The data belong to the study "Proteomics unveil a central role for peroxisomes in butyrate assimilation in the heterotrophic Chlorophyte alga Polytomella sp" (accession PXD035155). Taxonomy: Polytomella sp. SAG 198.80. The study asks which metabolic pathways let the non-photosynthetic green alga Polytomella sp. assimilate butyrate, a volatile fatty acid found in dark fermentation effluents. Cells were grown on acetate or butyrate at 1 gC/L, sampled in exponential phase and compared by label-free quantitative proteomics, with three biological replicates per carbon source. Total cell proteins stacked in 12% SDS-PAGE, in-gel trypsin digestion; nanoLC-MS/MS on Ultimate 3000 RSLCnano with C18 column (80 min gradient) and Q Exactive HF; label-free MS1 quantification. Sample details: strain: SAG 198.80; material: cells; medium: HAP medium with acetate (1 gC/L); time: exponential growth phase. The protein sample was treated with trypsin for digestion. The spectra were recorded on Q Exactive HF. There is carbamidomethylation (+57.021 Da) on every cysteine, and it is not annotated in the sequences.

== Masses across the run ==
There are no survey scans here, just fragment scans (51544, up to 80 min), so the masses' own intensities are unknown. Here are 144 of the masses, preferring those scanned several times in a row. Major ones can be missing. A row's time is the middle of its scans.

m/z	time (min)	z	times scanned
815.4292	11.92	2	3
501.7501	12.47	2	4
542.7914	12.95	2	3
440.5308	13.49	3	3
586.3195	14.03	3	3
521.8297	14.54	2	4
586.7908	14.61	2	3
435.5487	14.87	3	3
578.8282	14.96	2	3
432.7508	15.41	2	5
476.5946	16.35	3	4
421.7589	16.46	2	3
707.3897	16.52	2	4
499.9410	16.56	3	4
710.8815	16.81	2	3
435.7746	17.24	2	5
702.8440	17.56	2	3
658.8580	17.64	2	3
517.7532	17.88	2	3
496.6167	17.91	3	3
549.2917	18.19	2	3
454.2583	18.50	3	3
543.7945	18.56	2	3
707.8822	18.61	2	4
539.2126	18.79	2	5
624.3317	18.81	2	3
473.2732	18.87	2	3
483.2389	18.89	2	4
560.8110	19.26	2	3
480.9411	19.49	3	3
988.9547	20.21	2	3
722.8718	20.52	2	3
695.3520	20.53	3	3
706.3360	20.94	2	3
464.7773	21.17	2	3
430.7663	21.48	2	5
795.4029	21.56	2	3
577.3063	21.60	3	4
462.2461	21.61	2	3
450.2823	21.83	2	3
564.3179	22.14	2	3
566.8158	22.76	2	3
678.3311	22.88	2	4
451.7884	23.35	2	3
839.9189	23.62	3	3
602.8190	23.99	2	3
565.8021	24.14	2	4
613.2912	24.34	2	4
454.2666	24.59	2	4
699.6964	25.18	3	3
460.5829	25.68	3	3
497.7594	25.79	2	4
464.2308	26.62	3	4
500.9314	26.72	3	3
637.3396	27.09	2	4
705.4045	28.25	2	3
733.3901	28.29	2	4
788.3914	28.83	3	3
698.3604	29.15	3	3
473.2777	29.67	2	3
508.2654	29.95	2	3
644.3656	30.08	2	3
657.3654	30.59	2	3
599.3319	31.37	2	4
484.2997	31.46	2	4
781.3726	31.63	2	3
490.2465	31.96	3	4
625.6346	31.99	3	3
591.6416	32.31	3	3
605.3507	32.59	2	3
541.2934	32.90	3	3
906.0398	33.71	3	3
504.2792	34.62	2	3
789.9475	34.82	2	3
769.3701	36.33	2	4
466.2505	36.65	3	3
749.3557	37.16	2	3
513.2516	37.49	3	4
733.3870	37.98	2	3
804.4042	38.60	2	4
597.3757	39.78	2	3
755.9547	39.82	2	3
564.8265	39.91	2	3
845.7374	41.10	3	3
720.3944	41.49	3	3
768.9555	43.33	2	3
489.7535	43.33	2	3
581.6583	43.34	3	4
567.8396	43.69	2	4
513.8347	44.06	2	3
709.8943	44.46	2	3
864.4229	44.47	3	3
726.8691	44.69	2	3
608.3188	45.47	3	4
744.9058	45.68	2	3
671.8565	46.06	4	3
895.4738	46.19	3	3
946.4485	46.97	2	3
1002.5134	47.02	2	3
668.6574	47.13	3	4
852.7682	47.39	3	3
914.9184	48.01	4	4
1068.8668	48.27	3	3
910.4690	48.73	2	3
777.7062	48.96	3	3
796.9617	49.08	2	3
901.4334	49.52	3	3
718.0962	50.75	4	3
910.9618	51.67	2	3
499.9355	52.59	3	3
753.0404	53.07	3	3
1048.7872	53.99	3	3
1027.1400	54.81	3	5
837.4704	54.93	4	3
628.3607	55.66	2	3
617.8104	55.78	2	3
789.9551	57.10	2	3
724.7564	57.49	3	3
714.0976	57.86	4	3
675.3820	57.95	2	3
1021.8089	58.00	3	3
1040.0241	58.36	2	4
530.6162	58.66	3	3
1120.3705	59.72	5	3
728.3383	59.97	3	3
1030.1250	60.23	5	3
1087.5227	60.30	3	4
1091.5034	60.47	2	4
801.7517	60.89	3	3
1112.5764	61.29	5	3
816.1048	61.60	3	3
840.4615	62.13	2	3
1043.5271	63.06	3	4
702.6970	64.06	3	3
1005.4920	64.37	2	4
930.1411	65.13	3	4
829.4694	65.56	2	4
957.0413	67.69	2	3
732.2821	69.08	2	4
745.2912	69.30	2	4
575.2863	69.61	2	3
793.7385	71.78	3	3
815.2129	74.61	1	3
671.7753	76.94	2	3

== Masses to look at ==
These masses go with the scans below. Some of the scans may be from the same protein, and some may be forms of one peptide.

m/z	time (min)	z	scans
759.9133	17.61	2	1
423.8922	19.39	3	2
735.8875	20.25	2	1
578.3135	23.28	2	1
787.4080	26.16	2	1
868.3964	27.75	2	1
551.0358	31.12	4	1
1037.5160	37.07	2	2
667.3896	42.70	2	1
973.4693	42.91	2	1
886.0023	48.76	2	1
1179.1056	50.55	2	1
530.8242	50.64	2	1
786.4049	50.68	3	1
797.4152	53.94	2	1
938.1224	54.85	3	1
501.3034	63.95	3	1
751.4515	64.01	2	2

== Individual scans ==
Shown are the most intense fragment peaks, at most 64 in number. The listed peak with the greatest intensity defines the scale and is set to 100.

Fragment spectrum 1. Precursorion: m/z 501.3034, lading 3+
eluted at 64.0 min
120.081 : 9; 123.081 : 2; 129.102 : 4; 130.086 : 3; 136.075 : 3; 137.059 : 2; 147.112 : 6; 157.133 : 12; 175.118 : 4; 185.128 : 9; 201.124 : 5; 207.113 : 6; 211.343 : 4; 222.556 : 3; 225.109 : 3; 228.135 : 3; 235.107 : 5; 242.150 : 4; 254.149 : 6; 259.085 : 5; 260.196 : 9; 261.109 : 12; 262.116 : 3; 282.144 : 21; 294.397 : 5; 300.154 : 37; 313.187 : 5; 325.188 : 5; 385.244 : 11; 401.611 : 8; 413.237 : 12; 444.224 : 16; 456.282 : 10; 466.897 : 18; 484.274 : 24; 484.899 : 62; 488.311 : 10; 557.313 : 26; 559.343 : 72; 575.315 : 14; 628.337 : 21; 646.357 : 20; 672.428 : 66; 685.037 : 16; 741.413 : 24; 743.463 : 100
Marked peaks:
* 147.112 = y1
* 260.196 = y2
* 488.311 = y4
* 559.343 = y5
* 672.428 = y6
* 743.463 = y7
* 185.128 = b2
* 575.315 = b6
* 646.357 = b7
* 129.102 = y1-H2O
* 130.086 = y1-NH3
* 254.149 = b3-H2O
* 557.313 = b6-H2O
* 628.337 = b7-H2O
* 157.133 = a2
* 207.113 = internal SF-CO
* 228.135 = internal VGA
* 235.107 = internal SF
* 242.150 = internal GAL
* 300.154 = internal IAD
* 313.187 = internal GALA
* 413.237 = internal IADL
* 120.081 = immonium F
Candidate: LASFVGALAIADLIK (prob. 99%)
Source protein: CCT-beta (PPAR00522_LOCUS9450, A0A7S0UYV1, Polytomella parva)

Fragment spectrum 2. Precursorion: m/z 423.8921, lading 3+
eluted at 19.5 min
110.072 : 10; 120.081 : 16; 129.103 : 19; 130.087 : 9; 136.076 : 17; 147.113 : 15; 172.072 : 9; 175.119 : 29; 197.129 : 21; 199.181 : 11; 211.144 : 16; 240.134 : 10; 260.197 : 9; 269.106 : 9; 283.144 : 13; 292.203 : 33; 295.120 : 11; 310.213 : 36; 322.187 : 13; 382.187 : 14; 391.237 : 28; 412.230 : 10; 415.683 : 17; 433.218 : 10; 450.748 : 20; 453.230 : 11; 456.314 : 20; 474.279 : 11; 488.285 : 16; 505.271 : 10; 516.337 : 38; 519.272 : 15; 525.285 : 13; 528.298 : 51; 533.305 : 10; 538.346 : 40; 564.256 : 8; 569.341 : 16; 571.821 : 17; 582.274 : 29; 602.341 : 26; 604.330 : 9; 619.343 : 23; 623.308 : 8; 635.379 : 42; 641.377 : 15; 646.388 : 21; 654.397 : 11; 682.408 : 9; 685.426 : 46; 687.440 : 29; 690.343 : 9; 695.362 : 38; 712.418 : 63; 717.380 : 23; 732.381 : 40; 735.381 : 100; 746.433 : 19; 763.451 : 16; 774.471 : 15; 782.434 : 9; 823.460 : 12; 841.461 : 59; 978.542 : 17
Marked peaks:
* 147.113 = y1
* 260.197 = y2
* 391.237 = y3
* 528.298 = y4
* 641.377 = y5
* 712.418 = y6
* 841.461 = y7
* 129.103 = y1-H2O
* 130.087 = y1-NH3
* 412.230 = y7-H2O²⁺
* 322.187 = internal AIH
* 453.230 = internal AIHM
* 110.072 = immonium H
Candidate: GSGNLEAIHMIK (prob. 99%)
Source protein: CCT-beta (PPAR00522_LOCUS9450, A0A7S0UYV1, Polytomella parva)

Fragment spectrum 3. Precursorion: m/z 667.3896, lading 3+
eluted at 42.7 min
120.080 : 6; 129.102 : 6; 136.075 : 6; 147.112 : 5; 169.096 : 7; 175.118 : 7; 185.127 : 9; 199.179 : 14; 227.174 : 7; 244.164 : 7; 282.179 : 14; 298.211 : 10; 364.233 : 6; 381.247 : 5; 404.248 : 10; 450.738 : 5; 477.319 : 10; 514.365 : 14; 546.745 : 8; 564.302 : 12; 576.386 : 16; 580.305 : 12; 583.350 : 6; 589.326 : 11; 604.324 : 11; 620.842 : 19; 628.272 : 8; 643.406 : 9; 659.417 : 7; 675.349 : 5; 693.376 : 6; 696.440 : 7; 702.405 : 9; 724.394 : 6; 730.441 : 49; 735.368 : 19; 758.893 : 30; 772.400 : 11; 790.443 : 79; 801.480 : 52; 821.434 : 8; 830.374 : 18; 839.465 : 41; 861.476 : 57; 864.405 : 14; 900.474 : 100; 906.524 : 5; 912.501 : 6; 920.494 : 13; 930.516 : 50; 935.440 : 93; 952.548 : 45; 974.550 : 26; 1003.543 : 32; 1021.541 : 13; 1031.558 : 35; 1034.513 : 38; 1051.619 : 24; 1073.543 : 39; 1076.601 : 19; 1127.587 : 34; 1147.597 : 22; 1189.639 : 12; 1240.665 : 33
Marked peaks:
* 175.118 = y1
* 514.365 = y4
* 643.406 = y5
* 730.441 = y6
* 801.480 = y7
* 930.516 = y8
* 1031.558 = y9
* 1189.639 = y11
* 583.350 = b5
* 696.440 = b6
* 912.501 = y8-H2O
* 1051.619 = b10-NH3
* 790.443 = b15-H2O²⁺
Candidate: VKQQVLLSATEASEIILR at M+2 (prob. 99%)
Source protein: CCT-beta (PPAR00522_LOCUS9450, A0A7S0UYV1, Polytomella parva)

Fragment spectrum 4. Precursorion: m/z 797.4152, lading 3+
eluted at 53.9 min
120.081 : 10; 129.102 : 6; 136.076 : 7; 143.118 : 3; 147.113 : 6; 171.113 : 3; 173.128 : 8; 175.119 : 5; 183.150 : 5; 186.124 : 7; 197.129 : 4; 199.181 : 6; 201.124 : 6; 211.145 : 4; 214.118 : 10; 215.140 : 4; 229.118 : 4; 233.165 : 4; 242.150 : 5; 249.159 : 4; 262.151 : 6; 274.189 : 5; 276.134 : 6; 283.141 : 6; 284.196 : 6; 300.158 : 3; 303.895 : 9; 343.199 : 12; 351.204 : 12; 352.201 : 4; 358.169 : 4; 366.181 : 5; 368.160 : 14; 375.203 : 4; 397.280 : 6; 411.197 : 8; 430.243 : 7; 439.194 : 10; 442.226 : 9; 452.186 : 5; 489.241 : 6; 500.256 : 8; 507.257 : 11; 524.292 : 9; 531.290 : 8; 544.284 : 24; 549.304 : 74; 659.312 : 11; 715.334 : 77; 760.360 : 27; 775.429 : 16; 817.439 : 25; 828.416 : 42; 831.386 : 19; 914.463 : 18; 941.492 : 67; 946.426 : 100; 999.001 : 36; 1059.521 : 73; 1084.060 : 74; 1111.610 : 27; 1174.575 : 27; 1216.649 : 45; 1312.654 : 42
Marked peaks:
* 175.119 = y1
* 262.151 = y2
* 430.243 = y4
* 544.284 = y5
* 659.312 = y6
* 760.360 = y7
* 831.386 = y8
* 946.426 = y9
* 1059.521 = y10
* 214.118 = b2
* 442.226 = b4
* 1216.649 = b11
* 914.463 = b17-NH3²⁺
* 186.124 = a2
* 283.141 = internal NPA
* 136.076 = immonium Y
Candidate: NVLDIVGKYDVILDATDNPASR at M+2 (prob. 99%)
Source protein: Adenylyltransferase and sulfurtransferase MOCS3 (MOCS3, A0A7S0YKG2, Polytomella parva)

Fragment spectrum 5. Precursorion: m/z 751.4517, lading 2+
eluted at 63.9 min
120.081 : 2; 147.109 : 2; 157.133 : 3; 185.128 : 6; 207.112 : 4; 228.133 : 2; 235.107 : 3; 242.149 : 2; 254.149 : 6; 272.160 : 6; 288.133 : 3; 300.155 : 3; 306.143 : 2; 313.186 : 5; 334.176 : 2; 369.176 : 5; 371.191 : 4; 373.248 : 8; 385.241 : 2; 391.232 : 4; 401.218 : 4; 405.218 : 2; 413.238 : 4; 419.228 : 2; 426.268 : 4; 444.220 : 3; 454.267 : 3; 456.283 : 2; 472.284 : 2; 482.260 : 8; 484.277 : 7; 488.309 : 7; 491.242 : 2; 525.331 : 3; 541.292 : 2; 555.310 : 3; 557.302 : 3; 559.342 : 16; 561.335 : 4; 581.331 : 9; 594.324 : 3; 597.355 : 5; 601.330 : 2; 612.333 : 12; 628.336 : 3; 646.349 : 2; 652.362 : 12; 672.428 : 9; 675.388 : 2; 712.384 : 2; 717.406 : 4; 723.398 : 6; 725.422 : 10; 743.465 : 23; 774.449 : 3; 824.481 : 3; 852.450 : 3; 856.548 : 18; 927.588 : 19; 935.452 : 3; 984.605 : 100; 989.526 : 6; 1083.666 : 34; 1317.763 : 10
Same neutral mass as scan 1, at another charge and at about the same time. Recurring here: that scan's b2, b7, y4, y5, y6 and y7.
Marked peaks:
* 488.309 = y4
* 559.342 = y5
* 672.428 = y6
* 743.465 = y7
* 856.548 = y8
* 927.588 = y9
* 984.605 = y10
* 1083.666 = y11
* 1317.763 = y13
* 185.128 = b2
* 272.160 = b3
* 419.228 = b4
* 646.349 = b7
* 254.149 = b3-H2O
* 401.218 = b4-H2O
* 557.302 = b6-H2O
* 628.336 = b7-H2O
* 157.133 = a2
* 391.232 = a4
* 207.112 = internal SF-CO
* 228.133 = internal VGA
* 235.107 = internal SF
* 242.149 = internal GAL
* 288.133 = internal ASF-H2O
* 300.155 = internal IAD
* 306.143 = internal ASF
* 313.186 = internal GALA
* 334.176 = internal SFV
* 371.191 = internal AIAD
* 413.238 = internal IADL
* 120.081 = immonium F
Candidate: LASFVGALAIADLIK (prob. 99%)
Source protein: CCT-beta (PPAR00522_LOCUS9450, A0A7S0UYV1, Polytomella parva)

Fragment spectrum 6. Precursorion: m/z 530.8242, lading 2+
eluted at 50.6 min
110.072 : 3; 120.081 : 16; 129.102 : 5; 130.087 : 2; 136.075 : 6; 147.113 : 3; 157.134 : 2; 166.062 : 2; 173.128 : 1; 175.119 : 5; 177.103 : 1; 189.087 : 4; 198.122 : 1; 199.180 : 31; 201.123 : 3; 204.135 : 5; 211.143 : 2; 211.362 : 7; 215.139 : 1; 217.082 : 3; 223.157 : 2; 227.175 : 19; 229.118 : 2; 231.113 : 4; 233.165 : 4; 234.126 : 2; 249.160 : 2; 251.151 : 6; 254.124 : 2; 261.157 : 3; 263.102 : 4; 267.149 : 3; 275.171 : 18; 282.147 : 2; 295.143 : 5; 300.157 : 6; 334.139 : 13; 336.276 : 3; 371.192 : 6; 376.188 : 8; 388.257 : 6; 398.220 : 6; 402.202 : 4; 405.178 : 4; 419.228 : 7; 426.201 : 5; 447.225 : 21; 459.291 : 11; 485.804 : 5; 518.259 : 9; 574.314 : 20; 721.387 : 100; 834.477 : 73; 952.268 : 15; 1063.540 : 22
Marked peaks:
* 147.113 = y1
* 204.135 = y2
* 275.171 = y3
* 388.257 = y4
* 459.291 = y5
* 574.314 = y6
* 721.387 = y7
* 834.477 = y8
* 227.175 = b2
* 129.102 = y1-H2O
* 130.087 = y1-NH3
* 199.180 = a2
* 233.165 = internal IF-CO
* 261.157 = internal IF
* 263.102 = internal FD
* 300.157 = internal DAL
* 334.139 = internal FDA
* 371.192 = internal DALA
* 376.188 = internal IFD
* 447.225 = internal IFDA
* 120.081 = immonium F
Candidate: LLIFDALAGK (prob. 99%)
Source protein: Adenylyltransferase and sulfurtransferase MOCS3 (MOCS3, A0A7S0YKG2, Polytomella parva)

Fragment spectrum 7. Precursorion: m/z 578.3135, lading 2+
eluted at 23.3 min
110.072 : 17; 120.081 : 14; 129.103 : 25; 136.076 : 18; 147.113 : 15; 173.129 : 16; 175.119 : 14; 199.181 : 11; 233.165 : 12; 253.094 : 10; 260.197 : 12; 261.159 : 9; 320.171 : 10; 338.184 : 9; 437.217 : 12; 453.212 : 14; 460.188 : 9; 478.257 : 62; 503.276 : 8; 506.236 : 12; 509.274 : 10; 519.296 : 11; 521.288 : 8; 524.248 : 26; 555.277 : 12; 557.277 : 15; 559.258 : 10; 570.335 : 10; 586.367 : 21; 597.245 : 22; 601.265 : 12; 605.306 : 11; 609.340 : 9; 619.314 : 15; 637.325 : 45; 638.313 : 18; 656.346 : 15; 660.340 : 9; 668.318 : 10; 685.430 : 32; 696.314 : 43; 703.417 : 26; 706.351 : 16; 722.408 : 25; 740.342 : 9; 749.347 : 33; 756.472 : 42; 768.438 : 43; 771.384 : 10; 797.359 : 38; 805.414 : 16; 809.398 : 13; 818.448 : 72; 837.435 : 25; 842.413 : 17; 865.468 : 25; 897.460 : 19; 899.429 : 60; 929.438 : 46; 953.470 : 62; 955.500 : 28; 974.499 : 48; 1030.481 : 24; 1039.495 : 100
Marked peaks:
* 147.113 = y1
* 260.197 = y2
* 519.296 = y4
* 703.417 = y6
* 818.448 = y7
* 955.500 = y8
* 478.257 = y8²⁺
* 338.184 = b3
* 453.212 = b4
* 524.248 = b5
* 637.325 = b6
* 797.359 = b7
* 129.103 = y1-H2O
* 320.171 = b3-H2O
* 506.236 = b5-H2O
* 619.314 = b6-H2O
* 173.129 = a2
* 609.340 = a6
* 437.217 = internal LHDA
* 460.188 = internal DALC
* 110.072 = immonium H
Candidate: SLHDALCVLK (prob. 99%)
Source protein: CCT-beta (PPAR00522_LOCUS9450, A0A7S0UYV1, Polytomella parva)

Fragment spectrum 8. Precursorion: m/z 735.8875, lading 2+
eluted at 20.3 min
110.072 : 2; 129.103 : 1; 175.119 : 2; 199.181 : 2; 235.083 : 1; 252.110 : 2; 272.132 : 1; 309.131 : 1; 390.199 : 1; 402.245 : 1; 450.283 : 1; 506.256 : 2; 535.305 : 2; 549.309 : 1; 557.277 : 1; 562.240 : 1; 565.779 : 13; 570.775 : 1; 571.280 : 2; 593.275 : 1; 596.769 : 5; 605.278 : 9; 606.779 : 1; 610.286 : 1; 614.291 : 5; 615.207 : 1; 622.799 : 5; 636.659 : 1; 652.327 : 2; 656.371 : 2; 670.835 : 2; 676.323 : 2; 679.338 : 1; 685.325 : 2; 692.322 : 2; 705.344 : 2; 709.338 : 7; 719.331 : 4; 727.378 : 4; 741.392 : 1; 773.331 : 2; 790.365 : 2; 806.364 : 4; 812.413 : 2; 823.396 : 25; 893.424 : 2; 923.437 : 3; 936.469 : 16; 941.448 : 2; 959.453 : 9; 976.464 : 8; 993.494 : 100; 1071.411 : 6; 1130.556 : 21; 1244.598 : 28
Marked peaks:
* 175.119 = y1
* 402.245 = y3
* 549.309 = y4
* 709.338 = y5
* 823.396 = y6
* 936.469 = y7
* 993.494 = y8
* 1130.556 = y9
* 565.779 = y9²⁺
* 1244.598 = y10
* 622.799 = y10²⁺
* 679.338 = y11²⁺
* 535.305 = b5
* 272.132 = y2-NH3
* 692.322 = y5-NH3
* 806.364 = y6-NH3
* 976.464 = y8-NH3
* 557.277 = y9-NH3²⁺
* 614.291 = y10-NH3²⁺
* 670.835 = y11-NH3²⁺
* 199.181 = a2
* 727.378 = precursor-NH3²⁺
* 252.110 = internal NH
* 309.131 = internal NHG
* 110.072 = immonium H
Candidate: IINHGINCFINR (prob. 99%)
Source protein: CCT-beta (PPAR00522_LOCUS9450, A0A7S0UYV1, Polytomella parva)

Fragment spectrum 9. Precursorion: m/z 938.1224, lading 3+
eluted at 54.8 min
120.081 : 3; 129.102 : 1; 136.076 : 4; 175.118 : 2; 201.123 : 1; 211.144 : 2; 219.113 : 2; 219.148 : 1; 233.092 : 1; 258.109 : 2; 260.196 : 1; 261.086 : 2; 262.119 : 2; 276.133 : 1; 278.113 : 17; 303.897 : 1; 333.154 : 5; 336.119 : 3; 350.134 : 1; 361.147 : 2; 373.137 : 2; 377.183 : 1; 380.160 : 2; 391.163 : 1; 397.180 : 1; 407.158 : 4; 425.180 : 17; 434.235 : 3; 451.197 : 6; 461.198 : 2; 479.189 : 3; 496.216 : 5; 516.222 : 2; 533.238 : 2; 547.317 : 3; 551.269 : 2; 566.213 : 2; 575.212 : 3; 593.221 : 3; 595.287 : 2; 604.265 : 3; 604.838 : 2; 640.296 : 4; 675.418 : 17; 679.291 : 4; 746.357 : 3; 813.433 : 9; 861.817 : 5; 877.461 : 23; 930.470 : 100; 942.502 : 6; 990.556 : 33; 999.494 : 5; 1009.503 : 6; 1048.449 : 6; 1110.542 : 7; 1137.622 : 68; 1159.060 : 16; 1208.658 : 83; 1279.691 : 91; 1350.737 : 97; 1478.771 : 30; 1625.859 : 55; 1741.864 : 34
Marked peaks: -
Candidate: no reliable match

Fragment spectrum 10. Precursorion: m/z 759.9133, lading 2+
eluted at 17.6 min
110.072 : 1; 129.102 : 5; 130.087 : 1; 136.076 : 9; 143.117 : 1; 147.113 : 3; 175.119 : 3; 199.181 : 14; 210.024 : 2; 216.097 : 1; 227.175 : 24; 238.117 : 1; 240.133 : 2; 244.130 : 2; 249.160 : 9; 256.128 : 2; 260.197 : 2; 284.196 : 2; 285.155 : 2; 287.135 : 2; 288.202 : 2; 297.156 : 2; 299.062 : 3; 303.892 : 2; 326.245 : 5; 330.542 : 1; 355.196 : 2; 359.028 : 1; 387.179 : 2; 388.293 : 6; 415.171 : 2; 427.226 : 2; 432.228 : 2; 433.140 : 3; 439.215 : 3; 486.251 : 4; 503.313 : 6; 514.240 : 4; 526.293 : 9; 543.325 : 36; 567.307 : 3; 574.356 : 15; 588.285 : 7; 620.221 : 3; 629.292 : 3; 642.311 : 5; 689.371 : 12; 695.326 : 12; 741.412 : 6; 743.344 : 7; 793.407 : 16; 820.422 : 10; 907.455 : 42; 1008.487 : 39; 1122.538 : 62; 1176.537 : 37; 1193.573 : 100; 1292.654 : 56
Marked peaks:
* 147.113 = y1
* 260.197 = y2
* 388.293 = y3
* 503.313 = y4
* 574.356 = y5
* 689.371 = y6
* 820.422 = y7
* 907.455 = y8
* 1008.487 = y9
* 1122.538 = y10
* 1193.573 = y11
* 1292.654 = y12
* 227.175 = b2
* 326.245 = b3
* 129.102 = y1-H2O
* 130.087 = y1-NH3
* 1176.537 = y11-NH3
* 588.285 = y11-H2O²⁺
* 199.181 = a2
* 216.097 = internal NT
* 244.130 = internal DK
* 284.196 = internal LVA
* 285.155 = internal VAN
* 287.135 = internal ANT
* 433.140 = internal MDAD
Candidate: ILVANTSMDADKIK (prob. 99%)
Source protein: CCT-beta (PPAR00522_LOCUS9450, A0A7S0UYV1, Polytomella parva)

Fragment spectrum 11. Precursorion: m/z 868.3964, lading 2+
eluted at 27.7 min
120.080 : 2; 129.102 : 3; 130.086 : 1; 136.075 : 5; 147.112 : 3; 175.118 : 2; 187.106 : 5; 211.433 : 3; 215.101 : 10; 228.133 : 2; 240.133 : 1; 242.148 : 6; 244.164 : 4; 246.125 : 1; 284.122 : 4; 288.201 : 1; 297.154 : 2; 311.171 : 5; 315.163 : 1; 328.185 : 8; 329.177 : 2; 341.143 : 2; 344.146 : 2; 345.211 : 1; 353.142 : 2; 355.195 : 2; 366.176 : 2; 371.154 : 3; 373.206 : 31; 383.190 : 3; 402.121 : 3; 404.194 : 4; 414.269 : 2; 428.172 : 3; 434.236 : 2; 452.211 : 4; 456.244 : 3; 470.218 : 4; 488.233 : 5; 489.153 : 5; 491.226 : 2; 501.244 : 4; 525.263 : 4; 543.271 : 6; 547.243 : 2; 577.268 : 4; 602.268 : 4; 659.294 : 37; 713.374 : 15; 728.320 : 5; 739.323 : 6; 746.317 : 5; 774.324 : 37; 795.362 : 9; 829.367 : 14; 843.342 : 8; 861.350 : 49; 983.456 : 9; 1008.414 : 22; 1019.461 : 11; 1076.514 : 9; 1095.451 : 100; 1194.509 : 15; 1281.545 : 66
Marked peaks:
* 147.112 = y1
* 373.206 = y3
* 488.233 = y4
* 602.268 = y5
* 659.294 = y6
* 215.101 = b2
* 328.185 = b3
* 456.244 = b4
* 543.271 = b5
* 129.102 = y1-H2O
* 130.086 = y1-NH3
* 355.195 = y3-H2O
* 470.218 = y4-H2O
* 843.342 = y8-NH3
* 525.263 = b5-H2O
* 187.106 = a2
* 297.154 = internal QSV-H2O
* 315.163 = internal QSV
* 120.080 = immonium F
Candidate: DVLQSVSFSNGNDPEK (prob. 90%)
Source protein: CCT-beta (PPAR00522_LOCUS9450, A0A7S0UYV1, Polytomella parva)

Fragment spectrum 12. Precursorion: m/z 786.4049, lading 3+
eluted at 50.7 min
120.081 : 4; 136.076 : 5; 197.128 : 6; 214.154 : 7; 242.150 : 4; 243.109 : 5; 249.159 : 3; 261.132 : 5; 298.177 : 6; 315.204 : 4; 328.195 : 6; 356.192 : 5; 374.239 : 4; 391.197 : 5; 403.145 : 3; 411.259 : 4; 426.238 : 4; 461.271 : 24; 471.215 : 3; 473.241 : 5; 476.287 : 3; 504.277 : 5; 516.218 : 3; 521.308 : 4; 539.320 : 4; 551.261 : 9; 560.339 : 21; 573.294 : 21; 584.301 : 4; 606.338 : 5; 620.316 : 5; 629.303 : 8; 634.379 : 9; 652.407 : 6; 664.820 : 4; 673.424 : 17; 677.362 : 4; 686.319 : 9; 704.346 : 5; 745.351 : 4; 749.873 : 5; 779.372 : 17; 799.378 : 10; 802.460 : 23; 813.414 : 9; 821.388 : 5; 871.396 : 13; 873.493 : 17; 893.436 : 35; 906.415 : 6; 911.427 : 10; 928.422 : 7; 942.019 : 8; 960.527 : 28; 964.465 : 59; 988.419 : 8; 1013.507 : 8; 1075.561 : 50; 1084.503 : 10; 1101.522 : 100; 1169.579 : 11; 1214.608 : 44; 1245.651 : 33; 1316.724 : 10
Marked peaks:
* 374.239 = y3
* 461.271 = y4
* 560.339 = y5
* 673.424 = y6
* 802.460 = y7
* 873.493 = y8
* 960.527 = y9
* 1075.561 = y10
* 1245.651 = y12
* 1316.724 = y13
* 242.150 = b2
* 426.238 = b4
* 539.320 = b5
* 652.407 = b6
* 1169.579 = b11
* 521.308 = b5-H2O
* 214.154 = a2
* 243.109 = internal NAG
* 298.177 = internal LPS
* 356.192 = internal NAGL
* 403.145 = internal DSAE
* 411.259 = internal LPSI
* 686.319 = internal PSIICD
Candidate: QLPSIICDNAGLDSAELVSNLK (prob. 99%)
Source protein: CCT-beta (PPAR00522_LOCUS9450, A0A7S0UYV1, Polytomella parva)

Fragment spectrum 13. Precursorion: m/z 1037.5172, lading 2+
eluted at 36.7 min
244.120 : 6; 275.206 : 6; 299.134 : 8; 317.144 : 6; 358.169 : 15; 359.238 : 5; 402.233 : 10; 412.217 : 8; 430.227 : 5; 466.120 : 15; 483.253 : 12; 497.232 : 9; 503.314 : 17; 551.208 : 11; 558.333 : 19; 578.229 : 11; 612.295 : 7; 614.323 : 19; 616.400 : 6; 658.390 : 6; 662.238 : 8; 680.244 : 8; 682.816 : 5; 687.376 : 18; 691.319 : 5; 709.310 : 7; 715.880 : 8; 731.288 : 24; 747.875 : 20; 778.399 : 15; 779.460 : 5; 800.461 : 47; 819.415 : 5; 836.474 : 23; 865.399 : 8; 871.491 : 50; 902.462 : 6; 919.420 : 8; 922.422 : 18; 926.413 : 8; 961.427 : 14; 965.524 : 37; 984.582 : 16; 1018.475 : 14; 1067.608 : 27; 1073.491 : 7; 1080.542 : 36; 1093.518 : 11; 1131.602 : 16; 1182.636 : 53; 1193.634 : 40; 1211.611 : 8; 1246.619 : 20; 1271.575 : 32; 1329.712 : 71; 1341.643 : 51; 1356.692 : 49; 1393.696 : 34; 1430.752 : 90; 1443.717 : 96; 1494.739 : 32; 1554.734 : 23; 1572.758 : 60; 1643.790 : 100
Marked peaks:
* 275.206 = y2
* 503.314 = y4
* 616.400 = y5
* 779.460 = y6
* 836.474 = y7
* 965.524 = y8
* 1080.542 = y9
* 1193.634 = y10
* 1356.692 = y11
* 1443.717 = y12
* 1572.758 = y13
* 1643.790 = y14
* 317.144 = b4
* 430.227 = b5
* 1554.734 = y13-H2O
* 299.134 = b4-H2O
* 412.217 = b5-H2O
* 483.253 = b6-H2O
* 612.295 = b7-H2O
* 402.233 = a5
Candidate: TGGTLAESYLDEGYILDKK at M+1 (prob. 99%)
Source protein: CCT-beta (PPAR00522_LOCUS9450, A0A7S0UYV1, Polytomella parva)

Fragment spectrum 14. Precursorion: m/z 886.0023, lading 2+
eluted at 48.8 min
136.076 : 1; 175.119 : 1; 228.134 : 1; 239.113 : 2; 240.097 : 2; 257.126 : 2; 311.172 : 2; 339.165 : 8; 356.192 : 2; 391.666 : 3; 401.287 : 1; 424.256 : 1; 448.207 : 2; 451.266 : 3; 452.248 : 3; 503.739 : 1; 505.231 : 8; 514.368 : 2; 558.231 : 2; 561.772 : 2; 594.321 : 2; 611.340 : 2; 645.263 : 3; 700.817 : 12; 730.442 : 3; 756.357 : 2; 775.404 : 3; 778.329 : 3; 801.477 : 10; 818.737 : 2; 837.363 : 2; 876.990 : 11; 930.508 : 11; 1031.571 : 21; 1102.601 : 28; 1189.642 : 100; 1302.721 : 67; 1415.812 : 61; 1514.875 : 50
Marked peaks:
* 175.119 = y1
* 401.287 = y3
* 514.368 = y4
* 730.442 = y6
* 801.477 = y7
* 930.508 = y8
* 1031.571 = y9
* 1102.601 = y10
* 1189.642 = y11
* 1302.721 = y12
* 1415.812 = y13
* 1514.875 = y14
* 257.126 = b2
* 356.192 = b3
* 239.113 = b2-H2O
* 240.097 = b2-NH3
* 339.165 = b3-NH3
* 451.266 = b4-H2O
* 452.248 = b4-NH3
* 876.990 = precursor-H2O²⁺
* 228.134 = internal QV
Candidate: QQVLLSATEASEIILR (prob. 99%)
Source protein: CCT-beta (PPAR00522_LOCUS9450, A0A7S0UYV1, Polytomella parva)

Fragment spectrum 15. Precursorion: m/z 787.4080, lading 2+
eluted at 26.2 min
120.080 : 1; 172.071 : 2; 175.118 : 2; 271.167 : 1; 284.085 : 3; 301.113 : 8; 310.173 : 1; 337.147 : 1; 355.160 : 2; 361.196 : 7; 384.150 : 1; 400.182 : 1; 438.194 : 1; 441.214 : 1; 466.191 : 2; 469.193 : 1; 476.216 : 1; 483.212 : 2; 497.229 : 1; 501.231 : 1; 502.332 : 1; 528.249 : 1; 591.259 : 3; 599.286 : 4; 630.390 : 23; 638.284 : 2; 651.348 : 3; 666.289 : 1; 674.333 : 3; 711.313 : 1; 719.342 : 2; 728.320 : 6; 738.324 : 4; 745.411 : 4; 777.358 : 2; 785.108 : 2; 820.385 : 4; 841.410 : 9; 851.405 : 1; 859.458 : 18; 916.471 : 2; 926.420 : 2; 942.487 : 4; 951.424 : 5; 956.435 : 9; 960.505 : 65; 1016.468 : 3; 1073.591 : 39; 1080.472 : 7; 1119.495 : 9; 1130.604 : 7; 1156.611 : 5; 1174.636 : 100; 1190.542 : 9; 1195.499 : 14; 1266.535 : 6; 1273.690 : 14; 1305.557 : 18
Marked peaks:
* 175.118 = y1
* 502.332 = y4
* 630.390 = y6
* 745.411 = y7
* 859.458 = y8
* 960.505 = y9
* 1073.591 = y10
* 1174.636 = y11
* 172.071 = b2
* 301.113 = b3
* 400.182 = b4
* 501.231 = b5
* 942.487 = y9-H2O
* 284.085 = b3-NH3
* 483.212 = b5-H2O
* 926.420 = b9-H2O
Candidate: GNEVTITNDGATILR (prob. 99%)
Source protein: CCT-beta (PPAR00522_LOCUS9450, A0A7S0UYV1, Polytomella parva)

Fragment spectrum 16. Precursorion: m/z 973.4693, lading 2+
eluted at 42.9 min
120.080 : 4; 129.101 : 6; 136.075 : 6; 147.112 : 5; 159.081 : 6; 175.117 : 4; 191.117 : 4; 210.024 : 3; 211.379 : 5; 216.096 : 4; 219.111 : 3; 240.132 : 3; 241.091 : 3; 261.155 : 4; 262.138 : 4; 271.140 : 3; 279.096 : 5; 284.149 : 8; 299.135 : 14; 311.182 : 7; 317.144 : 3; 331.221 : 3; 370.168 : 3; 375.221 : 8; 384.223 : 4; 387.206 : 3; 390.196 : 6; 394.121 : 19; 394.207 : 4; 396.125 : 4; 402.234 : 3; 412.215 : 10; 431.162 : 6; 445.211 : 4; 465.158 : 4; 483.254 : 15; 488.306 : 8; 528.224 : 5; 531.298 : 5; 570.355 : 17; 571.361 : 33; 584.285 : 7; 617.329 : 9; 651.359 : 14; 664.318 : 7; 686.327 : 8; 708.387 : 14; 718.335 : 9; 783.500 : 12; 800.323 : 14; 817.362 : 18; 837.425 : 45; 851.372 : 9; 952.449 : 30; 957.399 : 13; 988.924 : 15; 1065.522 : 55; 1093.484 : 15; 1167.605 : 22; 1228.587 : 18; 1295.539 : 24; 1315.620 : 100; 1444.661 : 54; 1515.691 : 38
Marked peaks:
* 147.112 = y1
* 262.138 = y2
* 375.221 = y3
* 488.306 = y4
* 651.359 = y5
* 708.387 = y6
* 837.425 = y7
* 952.449 = y8
* 1065.522 = y9
* 1228.587 = y10
* 1315.620 = y11
* 1444.661 = y12
* 1515.691 = y13
* 216.096 = b3
* 317.144 = b4
* 129.101 = y1-H2O
* 299.135 = b4-H2O
* 412.215 = b5-H2O
* 483.254 = b6-H2O
* 465.158 = internal DEGY
* 136.075 = immonium Y
Candidate: TGGTLAESYLDEGYILDK at M+1 (prob. 99%)
Source protein: CCT-beta (PPAR00522_LOCUS9450, A0A7S0UYV1, Polytomella parva)

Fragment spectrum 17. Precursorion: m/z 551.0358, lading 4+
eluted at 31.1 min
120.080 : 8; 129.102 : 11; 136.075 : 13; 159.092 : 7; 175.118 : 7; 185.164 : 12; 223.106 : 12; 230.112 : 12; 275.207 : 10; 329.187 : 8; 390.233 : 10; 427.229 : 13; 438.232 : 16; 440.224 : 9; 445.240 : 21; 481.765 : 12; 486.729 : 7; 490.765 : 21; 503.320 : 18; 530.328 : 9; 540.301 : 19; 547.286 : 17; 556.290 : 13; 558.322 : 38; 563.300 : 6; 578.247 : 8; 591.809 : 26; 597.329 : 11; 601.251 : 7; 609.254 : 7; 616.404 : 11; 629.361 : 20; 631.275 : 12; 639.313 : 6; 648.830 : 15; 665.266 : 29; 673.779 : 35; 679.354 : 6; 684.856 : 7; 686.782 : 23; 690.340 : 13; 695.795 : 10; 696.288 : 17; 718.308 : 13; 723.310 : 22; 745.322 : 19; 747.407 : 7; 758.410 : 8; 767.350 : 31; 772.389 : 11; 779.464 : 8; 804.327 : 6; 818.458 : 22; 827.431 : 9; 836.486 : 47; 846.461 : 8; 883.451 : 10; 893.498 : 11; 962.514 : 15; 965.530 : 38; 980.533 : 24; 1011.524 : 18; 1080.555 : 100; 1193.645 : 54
Marked peaks:
* 275.207 = y2
* 390.233 = y3
* 503.320 = y4
* 616.404 = y5
* 779.464 = y6
* 836.486 = y7
* 965.530 = y8
* 1080.555 = y9
* 1193.645 = y10
* 597.329 = y10²⁺
* 445.240 = b5
* 558.322 = b6
* 629.361 = b7
* 758.410 = b8
* 129.102 = y1-H2O
* 427.229 = b5-H2O
* 827.431 = b9-H2O
* 530.328 = a6
* 136.075 = immonium Y
Candidate: KTGGTLAESYLDEGYILDKK (prob. 99%)
Source protein: CCT-beta (PPAR00522_LOCUS9450, A0A7S0UYV1, Polytomella parva)

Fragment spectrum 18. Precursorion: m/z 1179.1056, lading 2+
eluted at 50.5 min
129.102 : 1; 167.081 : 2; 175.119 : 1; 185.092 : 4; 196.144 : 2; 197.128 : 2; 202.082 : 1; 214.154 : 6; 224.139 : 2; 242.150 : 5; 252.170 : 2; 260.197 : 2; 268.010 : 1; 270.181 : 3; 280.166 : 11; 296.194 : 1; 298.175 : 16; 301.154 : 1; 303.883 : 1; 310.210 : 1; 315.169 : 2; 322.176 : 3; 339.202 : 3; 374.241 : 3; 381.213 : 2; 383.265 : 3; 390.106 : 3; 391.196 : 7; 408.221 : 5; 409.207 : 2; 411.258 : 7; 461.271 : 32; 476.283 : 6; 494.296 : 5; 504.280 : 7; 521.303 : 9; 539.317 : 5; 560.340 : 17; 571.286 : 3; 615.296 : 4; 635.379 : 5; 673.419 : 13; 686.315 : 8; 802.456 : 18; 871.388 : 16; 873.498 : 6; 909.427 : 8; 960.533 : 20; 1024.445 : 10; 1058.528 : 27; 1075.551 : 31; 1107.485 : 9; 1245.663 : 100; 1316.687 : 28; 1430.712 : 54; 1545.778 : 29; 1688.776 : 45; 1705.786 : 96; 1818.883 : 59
Same neutral mass as scan 12, at another charge and at about the same time. The peaks in common include scan 12's y4, y5, y6, y7, y8, y9, y10 and y12.
Marked peaks:
* 260.197 = y2
* 374.241 = y3
* 461.271 = y4
* 560.340 = y5
* 673.419 = y6
* 802.456 = y7
* 873.498 = y8
* 960.533 = y9
* 1075.551 = y10
* 1245.663 = y12
* 1316.687 = y13
* 1545.778 = y15
* 1705.786 = y16
* 1818.883 = y17
* 1058.528 = y20²⁺
* 242.150 = b2
* 339.202 = b3
* 539.317 = b5
* 129.102 = y1-H2O
* 1688.776 = y16-NH3
* 224.139 = b2-H2O
* 322.176 = b3-NH3
* 408.221 = b4-H2O
* 409.207 = b4-NH3
* 521.303 = b5-H2O
* 635.379 = b6-NH3
* 214.154 = a2
* 167.081 = internal PS-H2O
* 185.092 = internal PS
* 202.082 = internal SN
* 280.166 = internal LPS-H2O
* 298.175 = internal LPS
* 390.106 = internal CDN
* 411.258 = internal LPSI
* 571.286 = internal PSIIC
* 686.315 = internal PSIICD
Candidate: QLPSIICDNAGLDSAELVSNLK (prob. 99%)
Source protein: CCT-beta (PPAR00522_LOCUS9450, A0A7S0UYV1, Polytomella parva)

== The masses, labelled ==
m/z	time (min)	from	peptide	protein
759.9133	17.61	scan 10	ILVANTSMDADKIK	CCT-beta (A0A7S0UYV1)
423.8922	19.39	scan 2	GSGNLEAIHMIK	CCT-beta (A0A7S0UYV1)
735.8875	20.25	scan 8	IINHGINCFINR	CCT-beta (A0A7S0UYV1)
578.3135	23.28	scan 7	SLHDALCVLK	CCT-beta (A0A7S0UYV1)
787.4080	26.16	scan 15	GNEVTITNDGATILR	CCT-beta (A0A7S0UYV1)
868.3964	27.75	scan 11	DVLQSVSFSNGNDPEK	CCT-beta (A0A7S0UYV1)
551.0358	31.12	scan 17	KTGGTLAESYLDEGYILDKK	CCT-beta (A0A7S0UYV1)
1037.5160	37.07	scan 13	TGGTLAESYLDEGYILDKK at M+1	CCT-beta (A0A7S0UYV1)
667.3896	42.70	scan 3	VKQQVLLSATEASEIILR at M+2	CCT-beta (A0A7S0UYV1)
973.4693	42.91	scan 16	TGGTLAESYLDEGYILDK at M+1	CCT-beta (A0A7S0UYV1)
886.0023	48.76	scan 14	QQVLLSATEASEIILR	CCT-beta (A0A7S0UYV1)
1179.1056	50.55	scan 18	QLPSIICDNAGLDSAELVSNLK	CCT-beta (A0A7S0UYV1)
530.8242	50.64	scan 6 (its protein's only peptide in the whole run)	LLIFDALAGK	MOCS3 (rests on one peptide)
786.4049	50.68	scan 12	QLPSIICDNAGLDSAELVSNLK	CCT-beta (A0A7S0UYV1)
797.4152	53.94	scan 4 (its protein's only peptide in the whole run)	NVLDIVGKYDVILDATDNPASR at M+2	MOCS3 (rests on one peptide)
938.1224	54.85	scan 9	no label	-
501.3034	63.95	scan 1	LASFVGALAIADLIK	CCT-beta (A0A7S0UYV1)
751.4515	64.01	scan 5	LASFVGALAIADLIK	CCT-beta (A0A7S0UYV1)

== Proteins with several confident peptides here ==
- Scans 1, 2, 3, 5, 7, 8, 10, 11, 12, 13, 14, 15, 16, 17 and 18: 13 peptides of CCT-beta (PPAR00522_LOCUS9450, A0A7S0UYV1, Polytomella parva). These scans cover residues 26-40, 58-72, 139-154, 192-223, 237-250, 282-293, 389-398, 445-466 and 500-517 of its 530 residues.
- Scans 4 and 6: 2 peptides of Adenylyltransferase and sulfurtransferase MOCS3 (MOCS3, A0A7S0YKG2, Polytomella parva). These scans cover residues 167-188 and 343-352 of its 631 residues.